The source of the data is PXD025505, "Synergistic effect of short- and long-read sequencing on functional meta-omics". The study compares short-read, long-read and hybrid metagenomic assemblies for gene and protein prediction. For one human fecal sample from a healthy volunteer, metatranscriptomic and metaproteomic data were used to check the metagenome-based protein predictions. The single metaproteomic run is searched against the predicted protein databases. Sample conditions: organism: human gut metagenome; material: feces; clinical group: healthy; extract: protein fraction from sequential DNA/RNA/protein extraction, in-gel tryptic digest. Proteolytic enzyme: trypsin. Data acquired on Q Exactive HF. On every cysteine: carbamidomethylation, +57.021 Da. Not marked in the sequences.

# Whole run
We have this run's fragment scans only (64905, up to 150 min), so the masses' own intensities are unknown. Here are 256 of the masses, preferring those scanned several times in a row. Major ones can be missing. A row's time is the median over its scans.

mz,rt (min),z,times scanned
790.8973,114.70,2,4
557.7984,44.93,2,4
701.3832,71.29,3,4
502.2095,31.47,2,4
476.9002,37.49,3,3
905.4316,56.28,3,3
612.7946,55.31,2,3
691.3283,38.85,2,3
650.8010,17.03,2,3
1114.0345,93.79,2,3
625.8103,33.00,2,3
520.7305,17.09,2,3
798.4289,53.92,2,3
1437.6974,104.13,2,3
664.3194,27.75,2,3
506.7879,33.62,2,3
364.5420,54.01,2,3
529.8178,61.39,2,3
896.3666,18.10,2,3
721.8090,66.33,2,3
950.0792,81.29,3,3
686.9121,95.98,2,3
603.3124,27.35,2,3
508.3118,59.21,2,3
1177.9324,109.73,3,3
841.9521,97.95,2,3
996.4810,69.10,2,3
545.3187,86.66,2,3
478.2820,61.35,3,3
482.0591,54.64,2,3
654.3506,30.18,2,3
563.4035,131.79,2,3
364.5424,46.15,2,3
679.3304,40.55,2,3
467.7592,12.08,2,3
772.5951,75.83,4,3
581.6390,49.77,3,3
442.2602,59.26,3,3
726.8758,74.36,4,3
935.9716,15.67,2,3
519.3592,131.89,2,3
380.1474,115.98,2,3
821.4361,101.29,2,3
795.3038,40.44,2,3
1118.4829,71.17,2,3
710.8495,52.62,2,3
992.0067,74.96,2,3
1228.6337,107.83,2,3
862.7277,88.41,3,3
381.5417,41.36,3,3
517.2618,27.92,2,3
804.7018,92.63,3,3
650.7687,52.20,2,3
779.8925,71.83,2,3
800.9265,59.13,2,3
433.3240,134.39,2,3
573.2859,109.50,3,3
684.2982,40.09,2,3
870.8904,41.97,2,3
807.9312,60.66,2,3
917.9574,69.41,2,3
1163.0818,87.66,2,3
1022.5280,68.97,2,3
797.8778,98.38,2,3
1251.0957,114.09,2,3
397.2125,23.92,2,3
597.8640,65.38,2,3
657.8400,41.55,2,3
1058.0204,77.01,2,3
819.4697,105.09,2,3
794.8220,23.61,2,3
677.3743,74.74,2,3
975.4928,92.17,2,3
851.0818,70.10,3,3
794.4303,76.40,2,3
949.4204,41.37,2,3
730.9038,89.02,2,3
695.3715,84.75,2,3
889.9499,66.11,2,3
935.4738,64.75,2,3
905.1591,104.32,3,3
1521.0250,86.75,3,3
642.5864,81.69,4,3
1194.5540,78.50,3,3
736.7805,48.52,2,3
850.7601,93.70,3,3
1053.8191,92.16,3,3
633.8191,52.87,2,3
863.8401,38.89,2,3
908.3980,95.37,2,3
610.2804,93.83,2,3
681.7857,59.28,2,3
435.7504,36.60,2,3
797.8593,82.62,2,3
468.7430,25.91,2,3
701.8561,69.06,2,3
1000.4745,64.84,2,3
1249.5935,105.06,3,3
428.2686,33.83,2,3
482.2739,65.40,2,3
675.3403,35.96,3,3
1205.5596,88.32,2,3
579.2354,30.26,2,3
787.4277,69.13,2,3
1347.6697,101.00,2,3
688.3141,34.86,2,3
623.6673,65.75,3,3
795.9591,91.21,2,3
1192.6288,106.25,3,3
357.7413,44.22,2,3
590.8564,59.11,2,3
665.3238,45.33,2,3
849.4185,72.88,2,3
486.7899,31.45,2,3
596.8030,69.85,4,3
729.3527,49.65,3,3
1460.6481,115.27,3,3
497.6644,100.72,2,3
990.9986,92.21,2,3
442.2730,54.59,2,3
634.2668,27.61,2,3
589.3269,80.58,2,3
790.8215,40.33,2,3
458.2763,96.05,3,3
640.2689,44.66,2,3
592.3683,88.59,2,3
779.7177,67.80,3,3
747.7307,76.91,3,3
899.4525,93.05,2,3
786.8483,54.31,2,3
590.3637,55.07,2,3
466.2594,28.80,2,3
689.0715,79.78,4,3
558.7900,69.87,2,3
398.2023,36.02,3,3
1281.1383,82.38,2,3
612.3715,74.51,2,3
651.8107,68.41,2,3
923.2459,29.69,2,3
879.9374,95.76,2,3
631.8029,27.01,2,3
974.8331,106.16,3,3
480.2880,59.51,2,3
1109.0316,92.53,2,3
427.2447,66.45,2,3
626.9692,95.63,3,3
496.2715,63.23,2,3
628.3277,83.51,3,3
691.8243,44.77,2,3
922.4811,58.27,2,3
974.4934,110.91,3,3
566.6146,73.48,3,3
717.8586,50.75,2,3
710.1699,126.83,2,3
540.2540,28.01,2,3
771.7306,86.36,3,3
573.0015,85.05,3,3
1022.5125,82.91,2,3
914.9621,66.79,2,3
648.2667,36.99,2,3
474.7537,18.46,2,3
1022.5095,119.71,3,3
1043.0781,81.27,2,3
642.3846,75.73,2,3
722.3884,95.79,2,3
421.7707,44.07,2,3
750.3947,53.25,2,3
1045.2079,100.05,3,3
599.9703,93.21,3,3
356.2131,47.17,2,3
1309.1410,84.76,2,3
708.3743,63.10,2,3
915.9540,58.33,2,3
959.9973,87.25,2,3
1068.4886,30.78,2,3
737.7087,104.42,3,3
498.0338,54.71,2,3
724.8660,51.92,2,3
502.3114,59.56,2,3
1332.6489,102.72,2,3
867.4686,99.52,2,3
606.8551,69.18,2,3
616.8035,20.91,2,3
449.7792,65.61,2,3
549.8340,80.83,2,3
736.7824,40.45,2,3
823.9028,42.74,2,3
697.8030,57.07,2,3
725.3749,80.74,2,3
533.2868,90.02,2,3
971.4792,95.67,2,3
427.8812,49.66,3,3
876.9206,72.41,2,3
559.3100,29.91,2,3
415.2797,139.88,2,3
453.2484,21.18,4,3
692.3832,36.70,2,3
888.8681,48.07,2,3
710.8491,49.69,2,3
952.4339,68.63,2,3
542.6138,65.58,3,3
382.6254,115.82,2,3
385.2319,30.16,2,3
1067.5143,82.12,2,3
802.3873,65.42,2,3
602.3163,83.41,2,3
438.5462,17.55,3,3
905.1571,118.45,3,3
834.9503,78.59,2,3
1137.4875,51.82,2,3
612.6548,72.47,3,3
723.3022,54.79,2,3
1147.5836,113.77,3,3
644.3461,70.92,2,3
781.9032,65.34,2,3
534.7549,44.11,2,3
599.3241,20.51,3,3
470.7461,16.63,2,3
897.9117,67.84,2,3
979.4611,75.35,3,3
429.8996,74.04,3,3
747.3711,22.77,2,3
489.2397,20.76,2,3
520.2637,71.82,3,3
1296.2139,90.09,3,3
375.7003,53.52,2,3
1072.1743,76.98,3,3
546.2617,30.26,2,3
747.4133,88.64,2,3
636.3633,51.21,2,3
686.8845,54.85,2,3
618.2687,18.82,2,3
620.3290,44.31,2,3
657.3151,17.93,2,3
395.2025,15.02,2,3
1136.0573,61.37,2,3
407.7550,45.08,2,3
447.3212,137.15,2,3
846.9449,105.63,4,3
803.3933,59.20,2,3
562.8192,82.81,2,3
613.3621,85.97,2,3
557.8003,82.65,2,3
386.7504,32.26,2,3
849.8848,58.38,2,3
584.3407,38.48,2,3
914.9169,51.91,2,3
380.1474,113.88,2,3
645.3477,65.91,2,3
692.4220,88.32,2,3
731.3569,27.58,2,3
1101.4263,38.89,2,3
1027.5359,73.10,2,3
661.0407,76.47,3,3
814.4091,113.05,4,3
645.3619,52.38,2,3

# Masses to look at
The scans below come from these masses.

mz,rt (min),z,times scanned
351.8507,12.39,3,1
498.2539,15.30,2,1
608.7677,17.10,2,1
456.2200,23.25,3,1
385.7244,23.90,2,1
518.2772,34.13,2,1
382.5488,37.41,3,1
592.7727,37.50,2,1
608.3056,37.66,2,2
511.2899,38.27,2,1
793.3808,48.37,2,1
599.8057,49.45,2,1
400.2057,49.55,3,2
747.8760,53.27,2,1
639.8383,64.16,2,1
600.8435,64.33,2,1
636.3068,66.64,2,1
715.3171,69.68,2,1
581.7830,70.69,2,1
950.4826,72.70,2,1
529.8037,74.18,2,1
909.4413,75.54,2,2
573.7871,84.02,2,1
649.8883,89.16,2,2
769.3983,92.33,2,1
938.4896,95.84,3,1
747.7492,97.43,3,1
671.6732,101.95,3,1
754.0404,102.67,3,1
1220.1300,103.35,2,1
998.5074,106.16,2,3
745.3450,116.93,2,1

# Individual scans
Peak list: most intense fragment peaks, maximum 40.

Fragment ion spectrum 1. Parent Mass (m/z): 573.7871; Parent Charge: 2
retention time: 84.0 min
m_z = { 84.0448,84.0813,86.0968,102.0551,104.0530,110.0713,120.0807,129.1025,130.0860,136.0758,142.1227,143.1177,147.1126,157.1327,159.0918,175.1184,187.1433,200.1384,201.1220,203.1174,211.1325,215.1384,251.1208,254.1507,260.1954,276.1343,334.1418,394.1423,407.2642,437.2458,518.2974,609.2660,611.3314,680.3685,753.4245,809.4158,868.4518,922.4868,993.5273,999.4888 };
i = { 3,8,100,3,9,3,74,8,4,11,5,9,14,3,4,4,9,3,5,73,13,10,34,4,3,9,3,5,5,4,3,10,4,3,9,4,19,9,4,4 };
Annotation: 147.1126 -> y1, 260.1954 -> y2, 407.2642 -> y3, 753.4245 -> y6, 868.4518 -> y7, 999.4888 -> y8, 394.1423 -> b3, 129.1025 -> y1-H2O, 130.0860 -> y1-NH3, 518.2974 -> y4-NH3, 251.1208 -> a2, 276.1343 -> FQ internal, 84.0448 -> Imm-Q-NH3, 84.0813 -> Imm-K-NH3, 86.0968 -> Imm-L/I, 104.0530 -> Imm-M, 120.0807 -> Imm-F
Best candidate: FMDAFQFIK
Confidence: 99%
Apparently also in the isolation window: LVGLLDLALEKDYVR (3+), giving 175.1184 -> y1, 437.2458 -> y3, 680.3685 -> y5, 809.4158 -> y6, 993.5273 -> y8

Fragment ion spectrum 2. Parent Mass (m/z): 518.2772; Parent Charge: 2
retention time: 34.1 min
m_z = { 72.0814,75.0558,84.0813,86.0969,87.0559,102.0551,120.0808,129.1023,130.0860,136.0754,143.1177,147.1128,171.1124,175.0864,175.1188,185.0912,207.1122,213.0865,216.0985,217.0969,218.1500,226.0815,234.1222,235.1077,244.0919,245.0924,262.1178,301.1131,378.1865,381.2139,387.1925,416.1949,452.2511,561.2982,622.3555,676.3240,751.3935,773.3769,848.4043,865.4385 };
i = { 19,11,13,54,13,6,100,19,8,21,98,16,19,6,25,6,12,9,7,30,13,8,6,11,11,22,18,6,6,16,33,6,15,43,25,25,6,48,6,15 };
Annotation: 147.1128 -> y1, 622.3555 -> y6, 751.3935 -> y7, 865.4385 -> y8, 171.1124 -> b2, 129.1023 -> y1-H2O, 130.0860 -> y1-NH3, 848.4043 -> y8-NH3, 143.1177 -> a2, 84.0813 -> Imm-K-NH3, 86.0969 -> Imm-L/I, 87.0559 -> Imm-N, 102.0551 -> Imm-E, 136.0754 -> Imm-Y
Best candidate: GINEAIAYGK
Confidence: 90%

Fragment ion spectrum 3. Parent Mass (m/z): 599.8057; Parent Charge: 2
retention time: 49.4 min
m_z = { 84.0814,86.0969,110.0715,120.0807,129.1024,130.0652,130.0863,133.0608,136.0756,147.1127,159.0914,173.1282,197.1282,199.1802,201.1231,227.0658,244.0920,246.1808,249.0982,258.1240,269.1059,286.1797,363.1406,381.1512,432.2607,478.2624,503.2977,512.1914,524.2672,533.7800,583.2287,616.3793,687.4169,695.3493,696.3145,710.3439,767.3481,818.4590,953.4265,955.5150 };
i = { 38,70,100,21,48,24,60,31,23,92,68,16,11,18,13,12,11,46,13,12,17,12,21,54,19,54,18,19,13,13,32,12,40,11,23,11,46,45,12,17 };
Annotation: 147.1127 -> y1, 246.1808 -> y2, 432.2607 -> y3, 503.2977 -> y4, 616.3793 -> y5, 687.4169 -> y6, 818.4590 -> y7, 955.5150 -> y8, 478.2624 -> y8 2+, 244.0920 -> b2, 381.1512 -> b3, 512.1914 -> b4, 583.2287 -> b5, 696.3145 -> b6, 767.3481 -> b7, 953.4265 -> b8, 129.1024 -> y1-H2O, 130.0863 -> y1-NH3, 533.7800 -> y9-NH3 2+, 227.0658 -> b2-NH3, 363.1406 -> b3-H2O, 258.1240 -> AW internal, 269.1059 -> HM internal, 84.0814 -> Imm-K-NH3, 86.0969 -> Imm-L/I, 110.0715 -> Imm-H, 159.0914 -> Imm-W
Best candidate: DQHMAIAWVK
Confidence: 99%

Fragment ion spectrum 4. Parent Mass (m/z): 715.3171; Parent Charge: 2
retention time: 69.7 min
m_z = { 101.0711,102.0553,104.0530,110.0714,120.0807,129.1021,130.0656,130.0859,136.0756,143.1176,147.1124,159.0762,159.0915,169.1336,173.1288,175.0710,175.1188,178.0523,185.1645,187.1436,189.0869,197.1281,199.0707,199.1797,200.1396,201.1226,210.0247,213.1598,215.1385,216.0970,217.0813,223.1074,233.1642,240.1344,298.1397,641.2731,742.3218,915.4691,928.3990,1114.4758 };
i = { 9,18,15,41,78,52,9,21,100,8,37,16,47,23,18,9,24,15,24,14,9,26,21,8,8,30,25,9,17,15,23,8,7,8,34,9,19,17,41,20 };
Annotation: 147.1124 -> y1, 641.2731 -> y5, 742.3218 -> y6, 928.3990 -> y7, 1114.4758 -> y8, 217.0813 -> b2, 129.1021 -> y1-H2O, 130.0859 -> y1-NH3, 199.0707 -> b2-H2O, 298.1397 -> b3-H2O, 189.0869 -> a2, 173.1288 -> TV-CO internal, 201.1226 -> TV internal, 102.0553 -> Imm-E, 136.0756 -> Imm-Y, 159.0915 -> Imm-W
Best candidate: DTVWWTSDEYK
Confidence: 99%

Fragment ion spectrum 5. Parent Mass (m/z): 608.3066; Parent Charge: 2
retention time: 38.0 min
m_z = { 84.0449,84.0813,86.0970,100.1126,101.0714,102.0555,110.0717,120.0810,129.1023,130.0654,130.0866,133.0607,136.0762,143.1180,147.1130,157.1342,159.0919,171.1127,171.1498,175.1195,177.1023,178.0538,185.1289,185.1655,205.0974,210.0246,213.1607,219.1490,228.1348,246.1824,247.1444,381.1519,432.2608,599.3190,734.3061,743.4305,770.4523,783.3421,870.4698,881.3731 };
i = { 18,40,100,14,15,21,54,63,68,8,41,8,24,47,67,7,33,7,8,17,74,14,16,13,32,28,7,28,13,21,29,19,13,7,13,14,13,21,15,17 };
Annotation: 147.1130 -> y1, 246.1824 -> y2, 432.2608 -> y3, 381.1519 -> b3, 783.3421 -> b7, 129.1023 -> y1-H2O, 130.0866 -> y1-NH3, 770.4523 -> y7-CH4SO, 84.0449 -> Imm-Q-NH3, 84.0813 -> Imm-K-NH3, 86.0970 -> Imm-L/I, 101.0714 -> Imm-Q, 110.0717 -> Imm-H, 159.0919 -> Imm-W
Best candidate: DQHM(ox)AIAWVK isolated at M+1
Confidence: 60%

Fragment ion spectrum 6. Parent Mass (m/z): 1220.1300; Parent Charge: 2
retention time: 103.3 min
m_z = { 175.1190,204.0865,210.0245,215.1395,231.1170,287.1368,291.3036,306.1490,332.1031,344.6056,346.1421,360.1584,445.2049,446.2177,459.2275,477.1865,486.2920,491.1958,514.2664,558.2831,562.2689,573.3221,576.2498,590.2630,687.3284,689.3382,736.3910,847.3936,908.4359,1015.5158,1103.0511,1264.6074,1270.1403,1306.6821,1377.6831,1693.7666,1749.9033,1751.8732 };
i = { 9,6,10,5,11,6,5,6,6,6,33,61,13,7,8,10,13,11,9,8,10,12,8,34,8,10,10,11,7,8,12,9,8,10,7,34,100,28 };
Annotation: 486.2920 -> y4, 573.3221 -> y5, 736.3910 -> y6, 1306.6821 -> y11, 1749.9033 -> y16, 360.1584 -> b3, 491.1958 -> b4, 590.2630 -> b5, 689.3382 -> b6, 562.2689 -> a5, 215.1395 -> TL internal, 231.1170 -> MV internal, 346.1421 -> DMV internal, 459.2275 -> LDMV internal
Best candidate: MLDMVVPGFAANETLLYSPELK isolated at M+1
Confidence: 90%

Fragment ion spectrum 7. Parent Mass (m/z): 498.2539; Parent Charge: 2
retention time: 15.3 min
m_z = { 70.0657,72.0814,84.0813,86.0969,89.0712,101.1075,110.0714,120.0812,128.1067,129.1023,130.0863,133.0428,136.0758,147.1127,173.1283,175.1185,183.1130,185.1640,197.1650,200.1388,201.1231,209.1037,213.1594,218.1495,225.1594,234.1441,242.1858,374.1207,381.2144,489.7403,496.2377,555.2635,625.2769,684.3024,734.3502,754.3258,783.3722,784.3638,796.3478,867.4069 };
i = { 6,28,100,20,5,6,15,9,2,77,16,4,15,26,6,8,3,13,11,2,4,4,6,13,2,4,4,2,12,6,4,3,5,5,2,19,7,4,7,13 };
Annotation: 147.1127 -> y1, 218.1495 -> y2, 381.2144 -> y3, 496.2377 -> y4, 625.2769 -> y5, 754.3258 -> y6, 867.4069 -> y7, 242.1858 -> b2, 129.1023 -> y1-H2O, 130.0863 -> y1-NH3, 200.1388 -> y2-H2O, 201.1231 -> y2-NH3, 225.1594 -> b2-NH3, 101.1075 -> a1, 489.7403 -> prec-NH3 2+, 374.1207 -> EED internal, 84.0813 -> Imm-K-NH3, 86.0969 -> Imm-L/I, 136.0758 -> Imm-Y
Best candidate: KIEEDYAK
Confidence: 99%

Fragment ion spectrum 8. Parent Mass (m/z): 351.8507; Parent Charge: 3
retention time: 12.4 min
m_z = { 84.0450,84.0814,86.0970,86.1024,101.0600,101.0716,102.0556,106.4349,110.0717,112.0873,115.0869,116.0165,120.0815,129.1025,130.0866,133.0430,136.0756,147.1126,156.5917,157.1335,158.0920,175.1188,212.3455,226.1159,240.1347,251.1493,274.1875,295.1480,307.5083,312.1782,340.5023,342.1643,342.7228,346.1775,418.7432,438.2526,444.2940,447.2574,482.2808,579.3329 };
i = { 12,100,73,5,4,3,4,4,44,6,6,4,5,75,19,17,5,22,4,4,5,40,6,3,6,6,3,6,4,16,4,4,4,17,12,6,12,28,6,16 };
Annotation: 175.1188 -> y1, 312.1782 -> y2, 156.5917 -> y2 2+, 482.2808 -> y4, 579.3329 -> y5, 418.7432 -> y7 2+, 447.2574 -> y8 2+, 158.0920 -> y1-NH3, 295.1480 -> y2-NH3, 438.2526 -> y8-H2O 2+, 133.0430 -> a1, 346.1775 -> prec-NH3 3+, 251.1493 -> LH internal, 86.0970 -> Imm-L/I, 110.0717 -> Imm-H, 112.0873 -> Imm-R-NH3
Best candidate: CGTRPGLHR
Confidence: 99%

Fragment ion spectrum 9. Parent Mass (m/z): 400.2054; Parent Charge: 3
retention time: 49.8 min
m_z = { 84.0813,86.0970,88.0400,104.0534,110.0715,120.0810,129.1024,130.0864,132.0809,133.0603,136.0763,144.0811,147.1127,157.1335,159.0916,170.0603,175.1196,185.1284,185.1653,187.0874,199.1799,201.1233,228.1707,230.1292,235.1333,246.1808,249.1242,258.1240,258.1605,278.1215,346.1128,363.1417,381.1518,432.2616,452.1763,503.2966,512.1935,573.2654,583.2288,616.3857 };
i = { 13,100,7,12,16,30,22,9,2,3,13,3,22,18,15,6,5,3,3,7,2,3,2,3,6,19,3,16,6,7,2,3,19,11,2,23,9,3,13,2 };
Same neutral mass as scan 3, in a different charge state and at about the same time. Recurring here: scan 3's b3, b4, b5, y1, y2, y3, y4 and y5.
Annotation: 147.1127 -> y1, 246.1808 -> y2, 432.2616 -> y3, 503.2966 -> y4, 616.3857 -> y5, 381.1518 -> b3, 512.1935 -> b4, 583.2288 -> b5, 129.1024 -> y1-H2O, 130.0864 -> y1-NH3, 228.1707 -> y2-H2O, 363.1417 -> b3-H2O, 88.0400 -> a1, 157.1335 -> AI-CO internal, 185.1284 -> AI internal, 230.1292 -> AW-CO internal, 258.1240 -> AW internal, 84.0813 -> Imm-K-NH3, 86.0970 -> Imm-L/I, 104.0534 -> Imm-M, 110.0715 -> Imm-H, 159.0916 -> Imm-W
Best candidate: DQHMAIAWVK
Confidence: 99%

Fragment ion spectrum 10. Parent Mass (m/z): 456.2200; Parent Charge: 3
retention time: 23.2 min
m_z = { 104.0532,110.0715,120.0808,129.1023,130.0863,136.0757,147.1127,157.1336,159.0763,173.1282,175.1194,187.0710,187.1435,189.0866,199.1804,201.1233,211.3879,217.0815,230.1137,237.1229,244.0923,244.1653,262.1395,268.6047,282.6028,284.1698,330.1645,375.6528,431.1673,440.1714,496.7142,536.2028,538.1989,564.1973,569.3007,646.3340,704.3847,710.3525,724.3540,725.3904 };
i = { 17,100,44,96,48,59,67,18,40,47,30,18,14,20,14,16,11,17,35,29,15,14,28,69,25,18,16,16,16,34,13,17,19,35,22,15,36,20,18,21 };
Annotation: 147.1127 -> y1, 262.1395 -> y2, 704.3847 -> y6, 564.1973 -> b4, 282.6028 -> b4 2+, 375.6528 -> b6 2+, 440.1714 -> b7 2+, 496.7142 -> b8 2+, 129.1023 -> y1-H2O, 130.0863 -> y1-NH3, 431.1673 -> b7-H2O 2+, 536.2028 -> a4, 330.1645 -> SEL internal, 110.0715 -> Imm-H
Best candidate: HECHVSELIDK
Confidence: 99%

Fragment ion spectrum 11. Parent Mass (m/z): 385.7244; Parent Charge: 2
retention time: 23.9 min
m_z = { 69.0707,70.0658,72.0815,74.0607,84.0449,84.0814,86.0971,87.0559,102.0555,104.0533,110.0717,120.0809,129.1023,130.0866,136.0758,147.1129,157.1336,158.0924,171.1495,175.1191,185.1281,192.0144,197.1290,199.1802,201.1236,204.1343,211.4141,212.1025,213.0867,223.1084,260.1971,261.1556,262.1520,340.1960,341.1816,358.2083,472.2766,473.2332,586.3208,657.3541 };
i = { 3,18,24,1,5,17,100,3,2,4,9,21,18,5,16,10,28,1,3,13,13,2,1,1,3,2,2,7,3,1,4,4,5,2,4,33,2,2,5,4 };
Annotation: 147.1129 -> y1, 260.1971 -> y2, 472.2766 -> y4, 586.3208 -> y5, 657.3541 -> y6, 185.1281 -> b2, 129.1023 -> y1-H2O, 130.0866 -> y1-NH3, 157.1336 -> a2, 212.1025 -> NP internal, 213.0867 -> PD internal, 70.0658 -> Imm-P, 84.0814 -> Imm-K-NH3, 86.0971 -> Imm-L/I, 87.0559 -> Imm-N
Best candidate: LANPDLK
Confidence: 40%
Next best: IANPDLK, probability 40%
Mass alone cannot separate the I and L versions.

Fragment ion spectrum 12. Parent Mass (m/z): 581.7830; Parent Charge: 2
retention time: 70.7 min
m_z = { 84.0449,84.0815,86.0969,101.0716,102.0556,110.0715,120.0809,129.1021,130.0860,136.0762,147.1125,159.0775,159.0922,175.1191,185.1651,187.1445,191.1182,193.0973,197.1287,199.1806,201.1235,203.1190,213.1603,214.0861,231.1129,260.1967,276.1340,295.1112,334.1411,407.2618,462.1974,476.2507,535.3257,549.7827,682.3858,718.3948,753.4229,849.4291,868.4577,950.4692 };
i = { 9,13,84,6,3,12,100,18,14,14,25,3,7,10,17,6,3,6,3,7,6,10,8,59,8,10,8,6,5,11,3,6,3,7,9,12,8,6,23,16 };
Against scan 1, this peptide measures about 15.99 Da heavier. Recurring here: scan 1's y1, y2, y3, y6 and y7.
Annotation: 147.1125 -> y1, 260.1967 -> y2, 407.2618 -> y3, 535.3257 -> y4, 682.3858 -> y5, 753.4229 -> y6, 868.4577 -> y7, 295.1112 -> b2, 129.1021 -> y1-H2O, 130.0860 -> y1-NH3, 231.1129 -> b2-CH4SO, 549.7827 -> prec-CH4SO 2+, 276.1340 -> FQ internal, 334.1411 -> DAF internal, 462.1974 -> DAFQ internal, 84.0449 -> Imm-Q-NH3, 84.0815 -> Imm-K-NH3, 86.0969 -> Imm-L/I, 101.0716 -> Imm-Q, 120.0809 -> Imm-F
Best candidate: FM(ox)DAFQFIK
Confidence: 99%

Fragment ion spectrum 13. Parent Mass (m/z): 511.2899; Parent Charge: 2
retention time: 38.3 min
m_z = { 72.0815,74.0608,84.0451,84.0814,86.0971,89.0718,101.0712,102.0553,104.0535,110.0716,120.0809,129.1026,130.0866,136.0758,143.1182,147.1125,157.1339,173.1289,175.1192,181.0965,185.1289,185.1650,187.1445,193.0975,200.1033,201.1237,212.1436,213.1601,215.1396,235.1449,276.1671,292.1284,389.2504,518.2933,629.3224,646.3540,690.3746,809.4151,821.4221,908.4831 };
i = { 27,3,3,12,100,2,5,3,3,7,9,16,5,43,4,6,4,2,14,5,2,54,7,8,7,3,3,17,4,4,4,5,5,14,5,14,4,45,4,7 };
Annotation: 175.1192 -> y1, 276.1671 -> y2, 389.2504 -> y3, 518.2933 -> y4, 646.3540 -> y5, 809.4151 -> y6, 908.4831 -> y7, 213.1601 -> b2, 629.3224 -> y5-NH3, 185.1650 -> a2, 187.1445 -> LT-CO internal, 215.1396 -> LT internal, 292.1284 -> YQ internal, 72.0815 -> Imm-V, 74.0608 -> Imm-T, 84.0451 -> Imm-E-H2O, 86.0971 -> Imm-L/I, 101.0712 -> Imm-Q, 102.0553 -> Imm-E, 136.0758 -> Imm-Y
Best candidate: IVYQELTR
Confidence: 99%

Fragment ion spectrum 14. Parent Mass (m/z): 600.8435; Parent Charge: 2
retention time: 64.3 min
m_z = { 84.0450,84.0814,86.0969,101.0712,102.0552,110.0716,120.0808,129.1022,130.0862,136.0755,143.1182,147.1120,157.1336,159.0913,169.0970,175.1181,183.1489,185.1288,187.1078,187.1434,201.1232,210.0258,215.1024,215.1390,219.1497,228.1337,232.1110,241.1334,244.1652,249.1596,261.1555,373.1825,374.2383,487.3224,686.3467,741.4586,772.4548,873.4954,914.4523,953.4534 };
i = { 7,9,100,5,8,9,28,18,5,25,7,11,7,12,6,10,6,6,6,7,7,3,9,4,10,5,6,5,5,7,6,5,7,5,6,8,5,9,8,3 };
Annotation: 147.1120 -> y1, 215.1390 -> b2, 686.3467 -> b7, 129.1022 -> y1-H2O, 130.0862 -> y1-NH3, 187.1434 -> a2, 244.1652 -> a3, 84.0814 -> Imm-K-NH3, 86.0969 -> Imm-L/I
Best candidate: TLGDIDALAALK
Confidence: 55%
Next best: ITDVLAKSEPK, probability 15%
The fragments do not clearly separate these candidates.

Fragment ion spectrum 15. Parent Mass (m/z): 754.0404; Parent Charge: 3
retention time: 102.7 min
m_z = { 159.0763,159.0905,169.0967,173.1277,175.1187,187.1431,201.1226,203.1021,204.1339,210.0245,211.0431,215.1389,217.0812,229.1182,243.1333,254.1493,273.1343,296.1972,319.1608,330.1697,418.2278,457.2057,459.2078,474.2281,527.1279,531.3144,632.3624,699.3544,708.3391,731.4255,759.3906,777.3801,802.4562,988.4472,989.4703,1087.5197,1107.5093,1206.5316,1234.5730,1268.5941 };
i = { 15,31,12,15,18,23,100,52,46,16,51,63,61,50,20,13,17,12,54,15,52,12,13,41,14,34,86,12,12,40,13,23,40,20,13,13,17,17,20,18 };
Annotation: 204.1339 -> y2, 319.1608 -> y3, 418.2278 -> y4, 531.3144 -> y5, 632.3624 -> y6, 731.4255 -> y7, 802.4562 -> y8, 1268.5941 -> y12, 217.0812 -> b2, 330.1697 -> b3, 459.2078 -> b4, 1107.5093 -> b9
Best candidate: TDLEEYLKDMGYAVTIVDGK
Confidence: 99%

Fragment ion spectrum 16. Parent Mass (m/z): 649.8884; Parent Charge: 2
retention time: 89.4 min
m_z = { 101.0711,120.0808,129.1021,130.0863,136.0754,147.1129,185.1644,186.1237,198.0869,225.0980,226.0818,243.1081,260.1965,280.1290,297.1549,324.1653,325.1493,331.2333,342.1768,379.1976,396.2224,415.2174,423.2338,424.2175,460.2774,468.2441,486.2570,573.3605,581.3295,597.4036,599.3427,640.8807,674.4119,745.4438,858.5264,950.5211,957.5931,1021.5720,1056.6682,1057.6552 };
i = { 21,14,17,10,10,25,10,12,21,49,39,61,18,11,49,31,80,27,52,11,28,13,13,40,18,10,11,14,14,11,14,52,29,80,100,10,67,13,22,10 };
Annotation: 147.1129 -> y1, 260.1965 -> y2, 331.2333 -> y3, 460.2774 -> y4, 573.3605 -> y5, 674.4119 -> y6, 745.4438 -> y7, 858.5264 -> y8, 957.5931 -> y9, 1056.6682 -> y10, 243.1081 -> b2, 342.1768 -> b3, 129.1021 -> y1-H2O, 130.0863 -> y1-NH3, 225.0980 -> b2-H2O, 226.0818 -> b2-NH3, 324.1653 -> b3-H2O, 325.1493 -> b3-NH3, 423.2338 -> b4-H2O, 424.2175 -> b4-NH3, 950.5211 -> b9-H2O, 1021.5720 -> b10-H2O, 101.0711 -> a1, 640.8807 -> prec-H2O 2+, 415.2174 -> ATIE internal
Best candidate: QNVVLATIEALK
Confidence: 99%

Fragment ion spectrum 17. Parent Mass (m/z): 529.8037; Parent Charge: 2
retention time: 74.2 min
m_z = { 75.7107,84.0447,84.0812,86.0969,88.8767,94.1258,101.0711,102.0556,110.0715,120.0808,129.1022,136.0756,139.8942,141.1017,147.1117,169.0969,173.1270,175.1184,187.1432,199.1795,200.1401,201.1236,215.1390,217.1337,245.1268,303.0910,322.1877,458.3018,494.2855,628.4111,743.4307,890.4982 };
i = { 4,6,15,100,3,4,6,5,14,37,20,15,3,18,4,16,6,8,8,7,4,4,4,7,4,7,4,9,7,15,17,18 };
Annotation: 175.1184 -> y1, 458.3018 -> y4, 628.4111 -> y6, 743.4307 -> y7, 890.4982 -> y8, 494.2855 -> y9 2+, 169.0969 -> b2, 141.1017 -> a2, 217.1337 -> PF-CO internal, 245.1268 -> PF internal, 86.0969 -> Imm-L/I, 120.0808 -> Imm-F
Best candidate: APFDGIIGLR
Confidence: 99%

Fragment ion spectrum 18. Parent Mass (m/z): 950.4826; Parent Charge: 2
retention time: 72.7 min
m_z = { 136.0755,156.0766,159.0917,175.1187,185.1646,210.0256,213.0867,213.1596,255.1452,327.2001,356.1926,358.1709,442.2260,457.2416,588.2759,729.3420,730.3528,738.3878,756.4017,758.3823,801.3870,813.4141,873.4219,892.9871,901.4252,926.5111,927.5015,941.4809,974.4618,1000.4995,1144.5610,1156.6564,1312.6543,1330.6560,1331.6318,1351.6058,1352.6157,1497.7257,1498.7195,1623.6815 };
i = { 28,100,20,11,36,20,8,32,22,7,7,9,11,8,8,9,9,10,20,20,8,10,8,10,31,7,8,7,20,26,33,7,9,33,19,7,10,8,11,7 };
Annotation: 156.0766 -> y1, 255.1452 -> y2, 356.1926 -> y3, 457.2416 -> y4, 588.2759 -> y5, 758.3823 -> y7, 873.4219 -> y8, 974.4618 -> y9, 1144.5610 -> y11, 1330.6560 -> y12, 213.1596 -> b2, 327.2001 -> b3, 442.2260 -> b4, 756.4017 -> b6, 813.4141 -> b7, 926.5111 -> b8, 1312.6543 -> y12-H2O, 738.3878 -> b6-H2O, 185.1646 -> a2, 941.4809 -> prec-H2O 2+, 358.1709 -> NDK internal, 159.0917 -> Imm-W
Best candidate: VLNDKWGITDGLMTTVH
Confidence: 99%

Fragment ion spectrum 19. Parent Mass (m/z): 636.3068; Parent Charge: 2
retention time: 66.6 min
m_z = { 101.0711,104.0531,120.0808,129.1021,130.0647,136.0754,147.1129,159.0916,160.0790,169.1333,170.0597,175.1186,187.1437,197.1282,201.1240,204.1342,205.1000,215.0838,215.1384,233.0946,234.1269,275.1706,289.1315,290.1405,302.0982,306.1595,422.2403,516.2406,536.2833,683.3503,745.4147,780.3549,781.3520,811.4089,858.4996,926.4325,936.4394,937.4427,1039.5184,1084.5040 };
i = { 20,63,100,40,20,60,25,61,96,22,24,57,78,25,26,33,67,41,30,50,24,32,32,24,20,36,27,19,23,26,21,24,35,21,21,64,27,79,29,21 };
Annotation: 147.1129 -> y1, 204.1342 -> y2, 275.1706 -> y3, 422.2403 -> y4, 536.2833 -> y5, 683.3503 -> y6, 811.4089 -> y7, 926.4325 -> y8, 1039.5184 -> y9, 233.0946 -> b2, 129.1021 -> y1-H2O, 215.0838 -> b2-H2O, 205.1000 -> a2, 101.0711 -> Imm-Q, 104.0531 -> Imm-M, 120.0808 -> Imm-F
Best candidate: MTIDQFNFAGK
Confidence: 99%

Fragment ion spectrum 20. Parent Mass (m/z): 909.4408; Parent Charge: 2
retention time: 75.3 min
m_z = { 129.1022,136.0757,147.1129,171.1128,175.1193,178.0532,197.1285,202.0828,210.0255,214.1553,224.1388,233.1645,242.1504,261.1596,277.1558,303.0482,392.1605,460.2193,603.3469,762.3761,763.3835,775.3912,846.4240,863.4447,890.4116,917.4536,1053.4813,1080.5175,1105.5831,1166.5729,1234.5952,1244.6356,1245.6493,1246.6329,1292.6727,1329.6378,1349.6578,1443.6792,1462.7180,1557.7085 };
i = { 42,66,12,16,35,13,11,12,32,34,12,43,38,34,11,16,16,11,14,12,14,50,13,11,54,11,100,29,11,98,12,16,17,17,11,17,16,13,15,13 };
Annotation: 175.1193 -> y1, 775.3912 -> y7, 890.4116 -> y8, 1053.4813 -> y9, 1166.5729 -> y10, 1329.6378 -> y11, 1443.6792 -> y12, 1557.7085 -> y13, 261.1596 -> b2, 233.1645 -> a2, 277.1558 -> YL internal, 136.0757 -> Imm-Y
Best candidate: FLNNYLYDGEEIATR
Confidence: 99%

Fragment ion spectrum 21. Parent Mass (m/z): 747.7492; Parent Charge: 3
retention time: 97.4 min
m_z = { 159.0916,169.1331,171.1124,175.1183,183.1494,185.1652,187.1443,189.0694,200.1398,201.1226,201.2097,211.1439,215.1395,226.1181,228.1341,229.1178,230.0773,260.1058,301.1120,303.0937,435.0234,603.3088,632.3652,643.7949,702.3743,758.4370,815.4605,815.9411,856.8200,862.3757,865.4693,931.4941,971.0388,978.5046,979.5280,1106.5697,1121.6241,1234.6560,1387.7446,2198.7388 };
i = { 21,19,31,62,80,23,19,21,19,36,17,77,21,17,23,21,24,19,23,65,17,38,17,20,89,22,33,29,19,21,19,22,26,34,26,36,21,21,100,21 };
Annotation: 175.1183 -> y1, 603.3088 -> y5, 702.3743 -> y6, 815.4605 -> y7, 1106.5697 -> y9, 1387.7446 -> y12, 758.4370 -> y13 2+, 815.9411 -> y14 2+, 865.4693 -> y15 2+, 189.0694 -> b2, 632.3652 -> b12 2+
Best candidate: GMLPLVDKPAIQYLVEEAVR
Confidence: 75%
Next best: GMLPIVDKPAIQYLVEEAVR, probability 25%
Mass alone cannot separate the I and L versions.

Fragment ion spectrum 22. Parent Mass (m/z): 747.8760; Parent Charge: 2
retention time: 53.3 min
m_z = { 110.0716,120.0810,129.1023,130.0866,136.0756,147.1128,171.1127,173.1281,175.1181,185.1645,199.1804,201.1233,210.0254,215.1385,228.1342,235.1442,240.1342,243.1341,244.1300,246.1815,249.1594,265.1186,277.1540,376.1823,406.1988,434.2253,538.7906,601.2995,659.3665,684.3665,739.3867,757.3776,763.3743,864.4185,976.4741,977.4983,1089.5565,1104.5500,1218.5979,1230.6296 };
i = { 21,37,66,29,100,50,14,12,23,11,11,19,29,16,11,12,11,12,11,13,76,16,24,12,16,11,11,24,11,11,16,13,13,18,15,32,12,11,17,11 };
Annotation: 147.1128 -> y1, 434.2253 -> y4, 684.3665 -> y6, 976.4741 -> y8, 1089.5565 -> y9, 1218.5979 -> y10, 277.1540 -> b2, 406.1988 -> b3, 129.1023 -> y1-H2O, 130.0866 -> y1-NH3, 601.2995 -> b10-H2O 2+, 249.1594 -> a2, 215.1385 -> IT internal, 243.1341 -> IE internal, 110.0716 -> Imm-H, 136.0756 -> Imm-Y
Best candidate: YIELYEHITGEK
Confidence: 99%

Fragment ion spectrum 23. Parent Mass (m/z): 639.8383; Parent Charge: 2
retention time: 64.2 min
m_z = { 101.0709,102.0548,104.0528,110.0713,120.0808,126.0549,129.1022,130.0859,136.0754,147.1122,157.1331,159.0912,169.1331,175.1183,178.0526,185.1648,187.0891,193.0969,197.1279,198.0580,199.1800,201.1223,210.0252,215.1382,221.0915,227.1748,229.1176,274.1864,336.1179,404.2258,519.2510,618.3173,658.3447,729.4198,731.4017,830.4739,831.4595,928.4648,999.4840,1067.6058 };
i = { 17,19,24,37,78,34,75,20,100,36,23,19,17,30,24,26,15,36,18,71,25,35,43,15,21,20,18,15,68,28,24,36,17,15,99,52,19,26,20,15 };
Annotation: 175.1183 -> y1, 404.2258 -> y4, 519.2510 -> y5, 618.3173 -> y6, 731.4017 -> y7, 830.4739 -> y8, 221.0915 -> b2, 336.1179 -> b3, 193.0969 -> a2, 136.0754 -> Imm-Y
Best candidate: GYDLVIVDTAGR
Confidence: 99%

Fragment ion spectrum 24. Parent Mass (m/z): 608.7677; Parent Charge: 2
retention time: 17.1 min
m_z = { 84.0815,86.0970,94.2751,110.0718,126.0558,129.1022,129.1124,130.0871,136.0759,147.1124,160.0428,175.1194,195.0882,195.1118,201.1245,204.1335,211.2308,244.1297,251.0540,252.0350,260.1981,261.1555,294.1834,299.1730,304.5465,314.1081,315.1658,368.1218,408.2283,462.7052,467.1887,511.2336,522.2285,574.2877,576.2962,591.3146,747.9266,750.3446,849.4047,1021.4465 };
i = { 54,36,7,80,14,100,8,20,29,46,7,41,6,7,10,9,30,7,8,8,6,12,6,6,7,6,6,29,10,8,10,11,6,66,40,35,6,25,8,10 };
Annotation: 147.1124 -> y1, 261.1555 -> y2, 522.2285 -> y4, 750.3446 -> y6, 849.4047 -> y7, 368.1218 -> b3, 467.1887 -> b4, 129.1022 -> y1-H2O, 130.0871 -> y1-NH3, 244.1297 -> y2-NH3, 84.0815 -> Imm-K-NH3, 86.0970 -> Imm-L/I, 110.0718 -> Imm-H
Best candidate: DDHVIDTCNK
Confidence: 99%

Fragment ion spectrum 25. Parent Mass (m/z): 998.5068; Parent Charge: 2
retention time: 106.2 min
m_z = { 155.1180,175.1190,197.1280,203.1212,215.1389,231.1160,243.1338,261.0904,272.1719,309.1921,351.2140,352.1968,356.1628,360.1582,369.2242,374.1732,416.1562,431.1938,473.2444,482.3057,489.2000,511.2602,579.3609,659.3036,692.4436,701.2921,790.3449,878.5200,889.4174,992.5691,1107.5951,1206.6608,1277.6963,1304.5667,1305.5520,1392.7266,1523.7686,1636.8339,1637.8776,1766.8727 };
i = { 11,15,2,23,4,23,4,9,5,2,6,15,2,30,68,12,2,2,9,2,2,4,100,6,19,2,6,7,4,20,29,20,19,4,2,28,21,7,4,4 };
Annotation: 175.1190 -> y1, 272.1719 -> y2, 369.2242 -> y3, 482.3057 -> y4, 579.3609 -> y5, 692.4436 -> y6, 878.5200 -> y7, 992.5691 -> y8, 1107.5951 -> y9, 1206.6608 -> y10, 1277.6963 -> y11, 1392.7266 -> y12, 1523.7686 -> y13, 1636.8339 -> y14, 231.1160 -> b2, 360.1582 -> b3, 473.2444 -> b4, 790.3449 -> b7, 889.4174 -> b8, 1304.5667 -> b11, 351.2140 -> y3-H2O, 352.1968 -> y3-NH3, 701.2921 -> b6-H2O, 203.1212 -> a2, 215.1389 -> EL-CO internal, 243.1338 -> EL internal, 261.0904 -> ME internal, 356.1628 -> MEL-H2O internal, 374.1732 -> MEL internal, 416.1562 -> DNW internal, 431.1938 -> LMDA internal, 489.2000 -> ELMD internal
Best candidate: VMELMDAVDNWIPLPPR
Confidence: 99%

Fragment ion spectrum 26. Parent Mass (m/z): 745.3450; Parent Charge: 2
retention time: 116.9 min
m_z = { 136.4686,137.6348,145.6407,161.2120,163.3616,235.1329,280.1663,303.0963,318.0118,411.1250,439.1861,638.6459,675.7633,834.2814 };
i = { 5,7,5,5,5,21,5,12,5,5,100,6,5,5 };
Annotation: no assignments
Best candidate: no peptide assigned

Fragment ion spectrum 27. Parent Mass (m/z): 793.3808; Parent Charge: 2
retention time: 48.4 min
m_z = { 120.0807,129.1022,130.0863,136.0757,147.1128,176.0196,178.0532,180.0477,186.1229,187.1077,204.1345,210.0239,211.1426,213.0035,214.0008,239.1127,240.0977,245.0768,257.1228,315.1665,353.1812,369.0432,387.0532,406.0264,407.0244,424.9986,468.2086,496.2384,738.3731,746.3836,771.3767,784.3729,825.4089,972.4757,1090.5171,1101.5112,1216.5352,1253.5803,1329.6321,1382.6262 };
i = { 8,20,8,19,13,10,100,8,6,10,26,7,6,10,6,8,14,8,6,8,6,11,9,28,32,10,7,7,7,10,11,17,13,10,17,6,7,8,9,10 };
Annotation: 147.1128 -> y1, 738.3731 -> y6, 825.4089 -> y7, 972.4757 -> y8, 1101.5112 -> y9, 1216.5352 -> y10, 1329.6321 -> y11, 257.1228 -> b2, 129.1022 -> y1-H2O, 130.0863 -> y1-NH3, 239.1127 -> b2-H2O, 240.0977 -> b2-NH3, 353.1812 -> b3-NH3, 468.2086 -> b4-NH3, 784.3729 -> prec-H2O 2+, 315.1665 -> SQV internal, 120.0807 -> Imm-F, 136.0757 -> Imm-Y
Best candidate: QQLDEFSYNSQVK
Confidence: 99%

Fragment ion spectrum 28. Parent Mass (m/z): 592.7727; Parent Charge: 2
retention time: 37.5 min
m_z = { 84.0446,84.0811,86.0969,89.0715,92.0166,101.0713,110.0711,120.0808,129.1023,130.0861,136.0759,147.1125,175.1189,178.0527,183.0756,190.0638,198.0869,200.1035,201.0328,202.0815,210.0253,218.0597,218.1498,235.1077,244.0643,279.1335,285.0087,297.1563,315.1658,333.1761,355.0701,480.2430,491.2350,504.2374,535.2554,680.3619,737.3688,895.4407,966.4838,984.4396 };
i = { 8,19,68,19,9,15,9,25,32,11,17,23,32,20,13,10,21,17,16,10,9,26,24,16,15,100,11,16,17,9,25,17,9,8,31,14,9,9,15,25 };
Annotation: 175.1189 -> y1, 491.2350 -> y4, 737.3688 -> y6, 984.4396 -> y8, 200.1035 -> b2, 183.0756 -> b2-NH3, 84.0446 -> Imm-Q-NH3, 101.0713 -> Imm-Q, 120.0808 -> Imm-F
Best candidate: AQSCFVNAMR isolated at M+1
Confidence: 75%

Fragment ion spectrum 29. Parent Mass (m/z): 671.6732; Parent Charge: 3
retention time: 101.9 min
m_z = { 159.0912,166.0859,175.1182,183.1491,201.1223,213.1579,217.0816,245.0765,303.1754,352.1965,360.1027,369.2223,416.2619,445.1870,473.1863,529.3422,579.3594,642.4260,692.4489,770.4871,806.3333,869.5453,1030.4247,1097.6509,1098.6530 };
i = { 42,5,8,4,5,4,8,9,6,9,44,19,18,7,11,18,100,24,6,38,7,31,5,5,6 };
Annotation: 175.1182 -> y1, 369.2223 -> y3, 579.3594 -> y5, 692.4489 -> y6, 806.3333 -> b7, 352.1965 -> y3-NH3, 159.0912 -> Imm-W
Best candidate: VM(ox)ELMDAVDNWIPLPPR isolated at M+1
Confidence: 45%
Next best: VMELM(ox)DAVDNWIPLPPR isolated at M+1, probability 40%
Too few site-determining ions to place the modification firmly.

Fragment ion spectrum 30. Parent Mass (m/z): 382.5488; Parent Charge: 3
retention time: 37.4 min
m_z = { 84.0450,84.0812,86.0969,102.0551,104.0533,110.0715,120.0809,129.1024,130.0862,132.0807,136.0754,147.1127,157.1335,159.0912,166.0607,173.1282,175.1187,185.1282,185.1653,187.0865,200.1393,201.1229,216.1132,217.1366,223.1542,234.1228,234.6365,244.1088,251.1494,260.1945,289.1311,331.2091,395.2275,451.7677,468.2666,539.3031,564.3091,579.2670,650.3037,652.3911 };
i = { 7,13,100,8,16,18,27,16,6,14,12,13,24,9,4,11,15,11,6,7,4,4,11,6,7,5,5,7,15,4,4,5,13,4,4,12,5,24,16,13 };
Annotation: 175.1187 -> y1, 331.2091 -> y3, 468.2666 -> y4, 234.6365 -> y4 2+, 539.3031 -> y5, 652.3911 -> y6, 395.2275 -> y7 2+, 451.7677 -> y8 2+, 244.1088 -> b2, 216.1132 -> a2, 157.1335 -> IA-CO internal, 185.1282 -> IA internal, 223.1542 -> LH-CO internal, 251.1494 -> LH internal, 86.0969 -> Imm-L/I, 110.0715 -> Imm-H, 159.0912 -> Imm-W
Best candidate: GWLHIAHGVR
Confidence: 50%
Next best: GWLHLAHGVR, probability 50%
Mass alone cannot separate the I and L versions.

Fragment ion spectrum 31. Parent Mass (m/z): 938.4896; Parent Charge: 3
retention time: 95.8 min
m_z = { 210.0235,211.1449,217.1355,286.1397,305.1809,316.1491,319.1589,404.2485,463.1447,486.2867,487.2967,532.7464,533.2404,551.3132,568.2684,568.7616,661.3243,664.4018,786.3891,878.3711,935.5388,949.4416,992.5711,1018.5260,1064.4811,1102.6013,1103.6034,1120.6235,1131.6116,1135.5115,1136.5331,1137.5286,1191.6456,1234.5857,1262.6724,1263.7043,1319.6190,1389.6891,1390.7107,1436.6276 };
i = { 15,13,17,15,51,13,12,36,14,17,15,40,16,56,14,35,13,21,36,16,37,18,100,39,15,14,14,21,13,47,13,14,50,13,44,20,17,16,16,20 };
Annotation: 305.1809 -> y3, 404.2485 -> y4, 551.3132 -> y5, 664.4018 -> y6, 935.5388 -> y9, 992.5711 -> y10, 1120.6235 -> y11, 1191.6456 -> y12, 786.3891 -> b8, 949.4416 -> b9, 1064.4811 -> b10, 532.7464 -> b10 2+, 1135.5115 -> b11, 568.2684 -> b11 2+, 1234.5857 -> b12, 661.3243 -> b13 2+, 1436.6276 -> b14, 1102.6013 -> y11-H2O, 1103.6034 -> y11-NH3, 286.1397 -> DAV internal, 316.1491 -> SDI internal
Best candidate: SVGKVDEAYDAVSDIAAQGGTILFVGTK isolated at M+2
Confidence: 90%

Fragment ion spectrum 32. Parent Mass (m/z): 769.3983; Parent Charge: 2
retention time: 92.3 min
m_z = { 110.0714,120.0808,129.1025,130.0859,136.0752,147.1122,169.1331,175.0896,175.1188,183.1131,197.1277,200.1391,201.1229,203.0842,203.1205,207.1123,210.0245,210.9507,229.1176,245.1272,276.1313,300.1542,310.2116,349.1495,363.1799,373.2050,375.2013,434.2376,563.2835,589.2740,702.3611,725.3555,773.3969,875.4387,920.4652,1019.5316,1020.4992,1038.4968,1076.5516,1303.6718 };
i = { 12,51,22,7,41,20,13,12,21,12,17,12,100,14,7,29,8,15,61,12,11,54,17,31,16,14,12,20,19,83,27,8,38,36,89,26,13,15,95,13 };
Annotation: 175.1188 -> y1, 363.1799 -> y3, 589.2740 -> y5, 702.3611 -> y6, 773.3969 -> y7, 920.4652 -> y8, 1019.5316 -> y9, 1076.5516 -> y10, 1303.6718 -> y13, 349.1495 -> b4, 207.1123 -> a2, 375.2013 -> FGGI internal, 120.0808 -> Imm-F
Best candidate: SFGGIGVFAIPEMGR
Confidence: 99%

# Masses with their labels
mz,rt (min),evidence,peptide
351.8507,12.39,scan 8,CGTRPGLHR
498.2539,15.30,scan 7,KIEEDYAK
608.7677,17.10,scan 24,DDHVIDTCNK
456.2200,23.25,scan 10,HECHVSELIDK
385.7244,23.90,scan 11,LANPDLK (only a guess)
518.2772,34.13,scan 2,GINEAIAYGK
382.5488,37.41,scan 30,GWLHIAHGVR (I or L uncertain)
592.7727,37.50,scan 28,AQSCFVNAMR isolated at M+1 (uncertain)
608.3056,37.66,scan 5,DQHM(ox)AIAWVK isolated at M+1 (uncertain)
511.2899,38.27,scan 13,IVYQELTR
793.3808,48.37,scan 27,QQLDEFSYNSQVK
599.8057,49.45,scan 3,DQHMAIAWVK
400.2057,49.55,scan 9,DQHMAIAWVK
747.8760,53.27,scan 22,YIELYEHITGEK
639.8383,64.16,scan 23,GYDLVIVDTAGR
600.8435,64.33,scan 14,TLGDIDALAALK (uncertain)
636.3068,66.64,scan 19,MTIDQFNFAGK
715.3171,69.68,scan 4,DTVWWTSDEYK
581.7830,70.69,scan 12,FM(ox)DAFQFIK
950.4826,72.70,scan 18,VLNDKWGITDGLMTTVH
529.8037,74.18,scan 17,APFDGIIGLR
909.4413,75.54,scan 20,FLNNYLYDGEEIATR
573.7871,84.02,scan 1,FMDAFQFIK
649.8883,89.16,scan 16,QNVVLATIEALK
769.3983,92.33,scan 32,SFGGIGVFAIPEMGR
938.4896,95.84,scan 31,SVGKVDEAYDAVSDIAAQGGTILFVGTK isolated at M+2
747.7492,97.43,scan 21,GMLPLVDKPAIQYLVEEAVR (I or L uncertain)
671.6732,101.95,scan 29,VM(ox)ELMDAVDNWIPLPPR isolated at M+1 (site uncertain)
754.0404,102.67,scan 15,TDLEEYLKDMGYAVTIVDGK
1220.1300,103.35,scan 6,MLDMVVPGFAANETLLYSPELK isolated at M+1
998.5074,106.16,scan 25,VMELMDAVDNWIPLPPR
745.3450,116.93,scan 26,unlabelled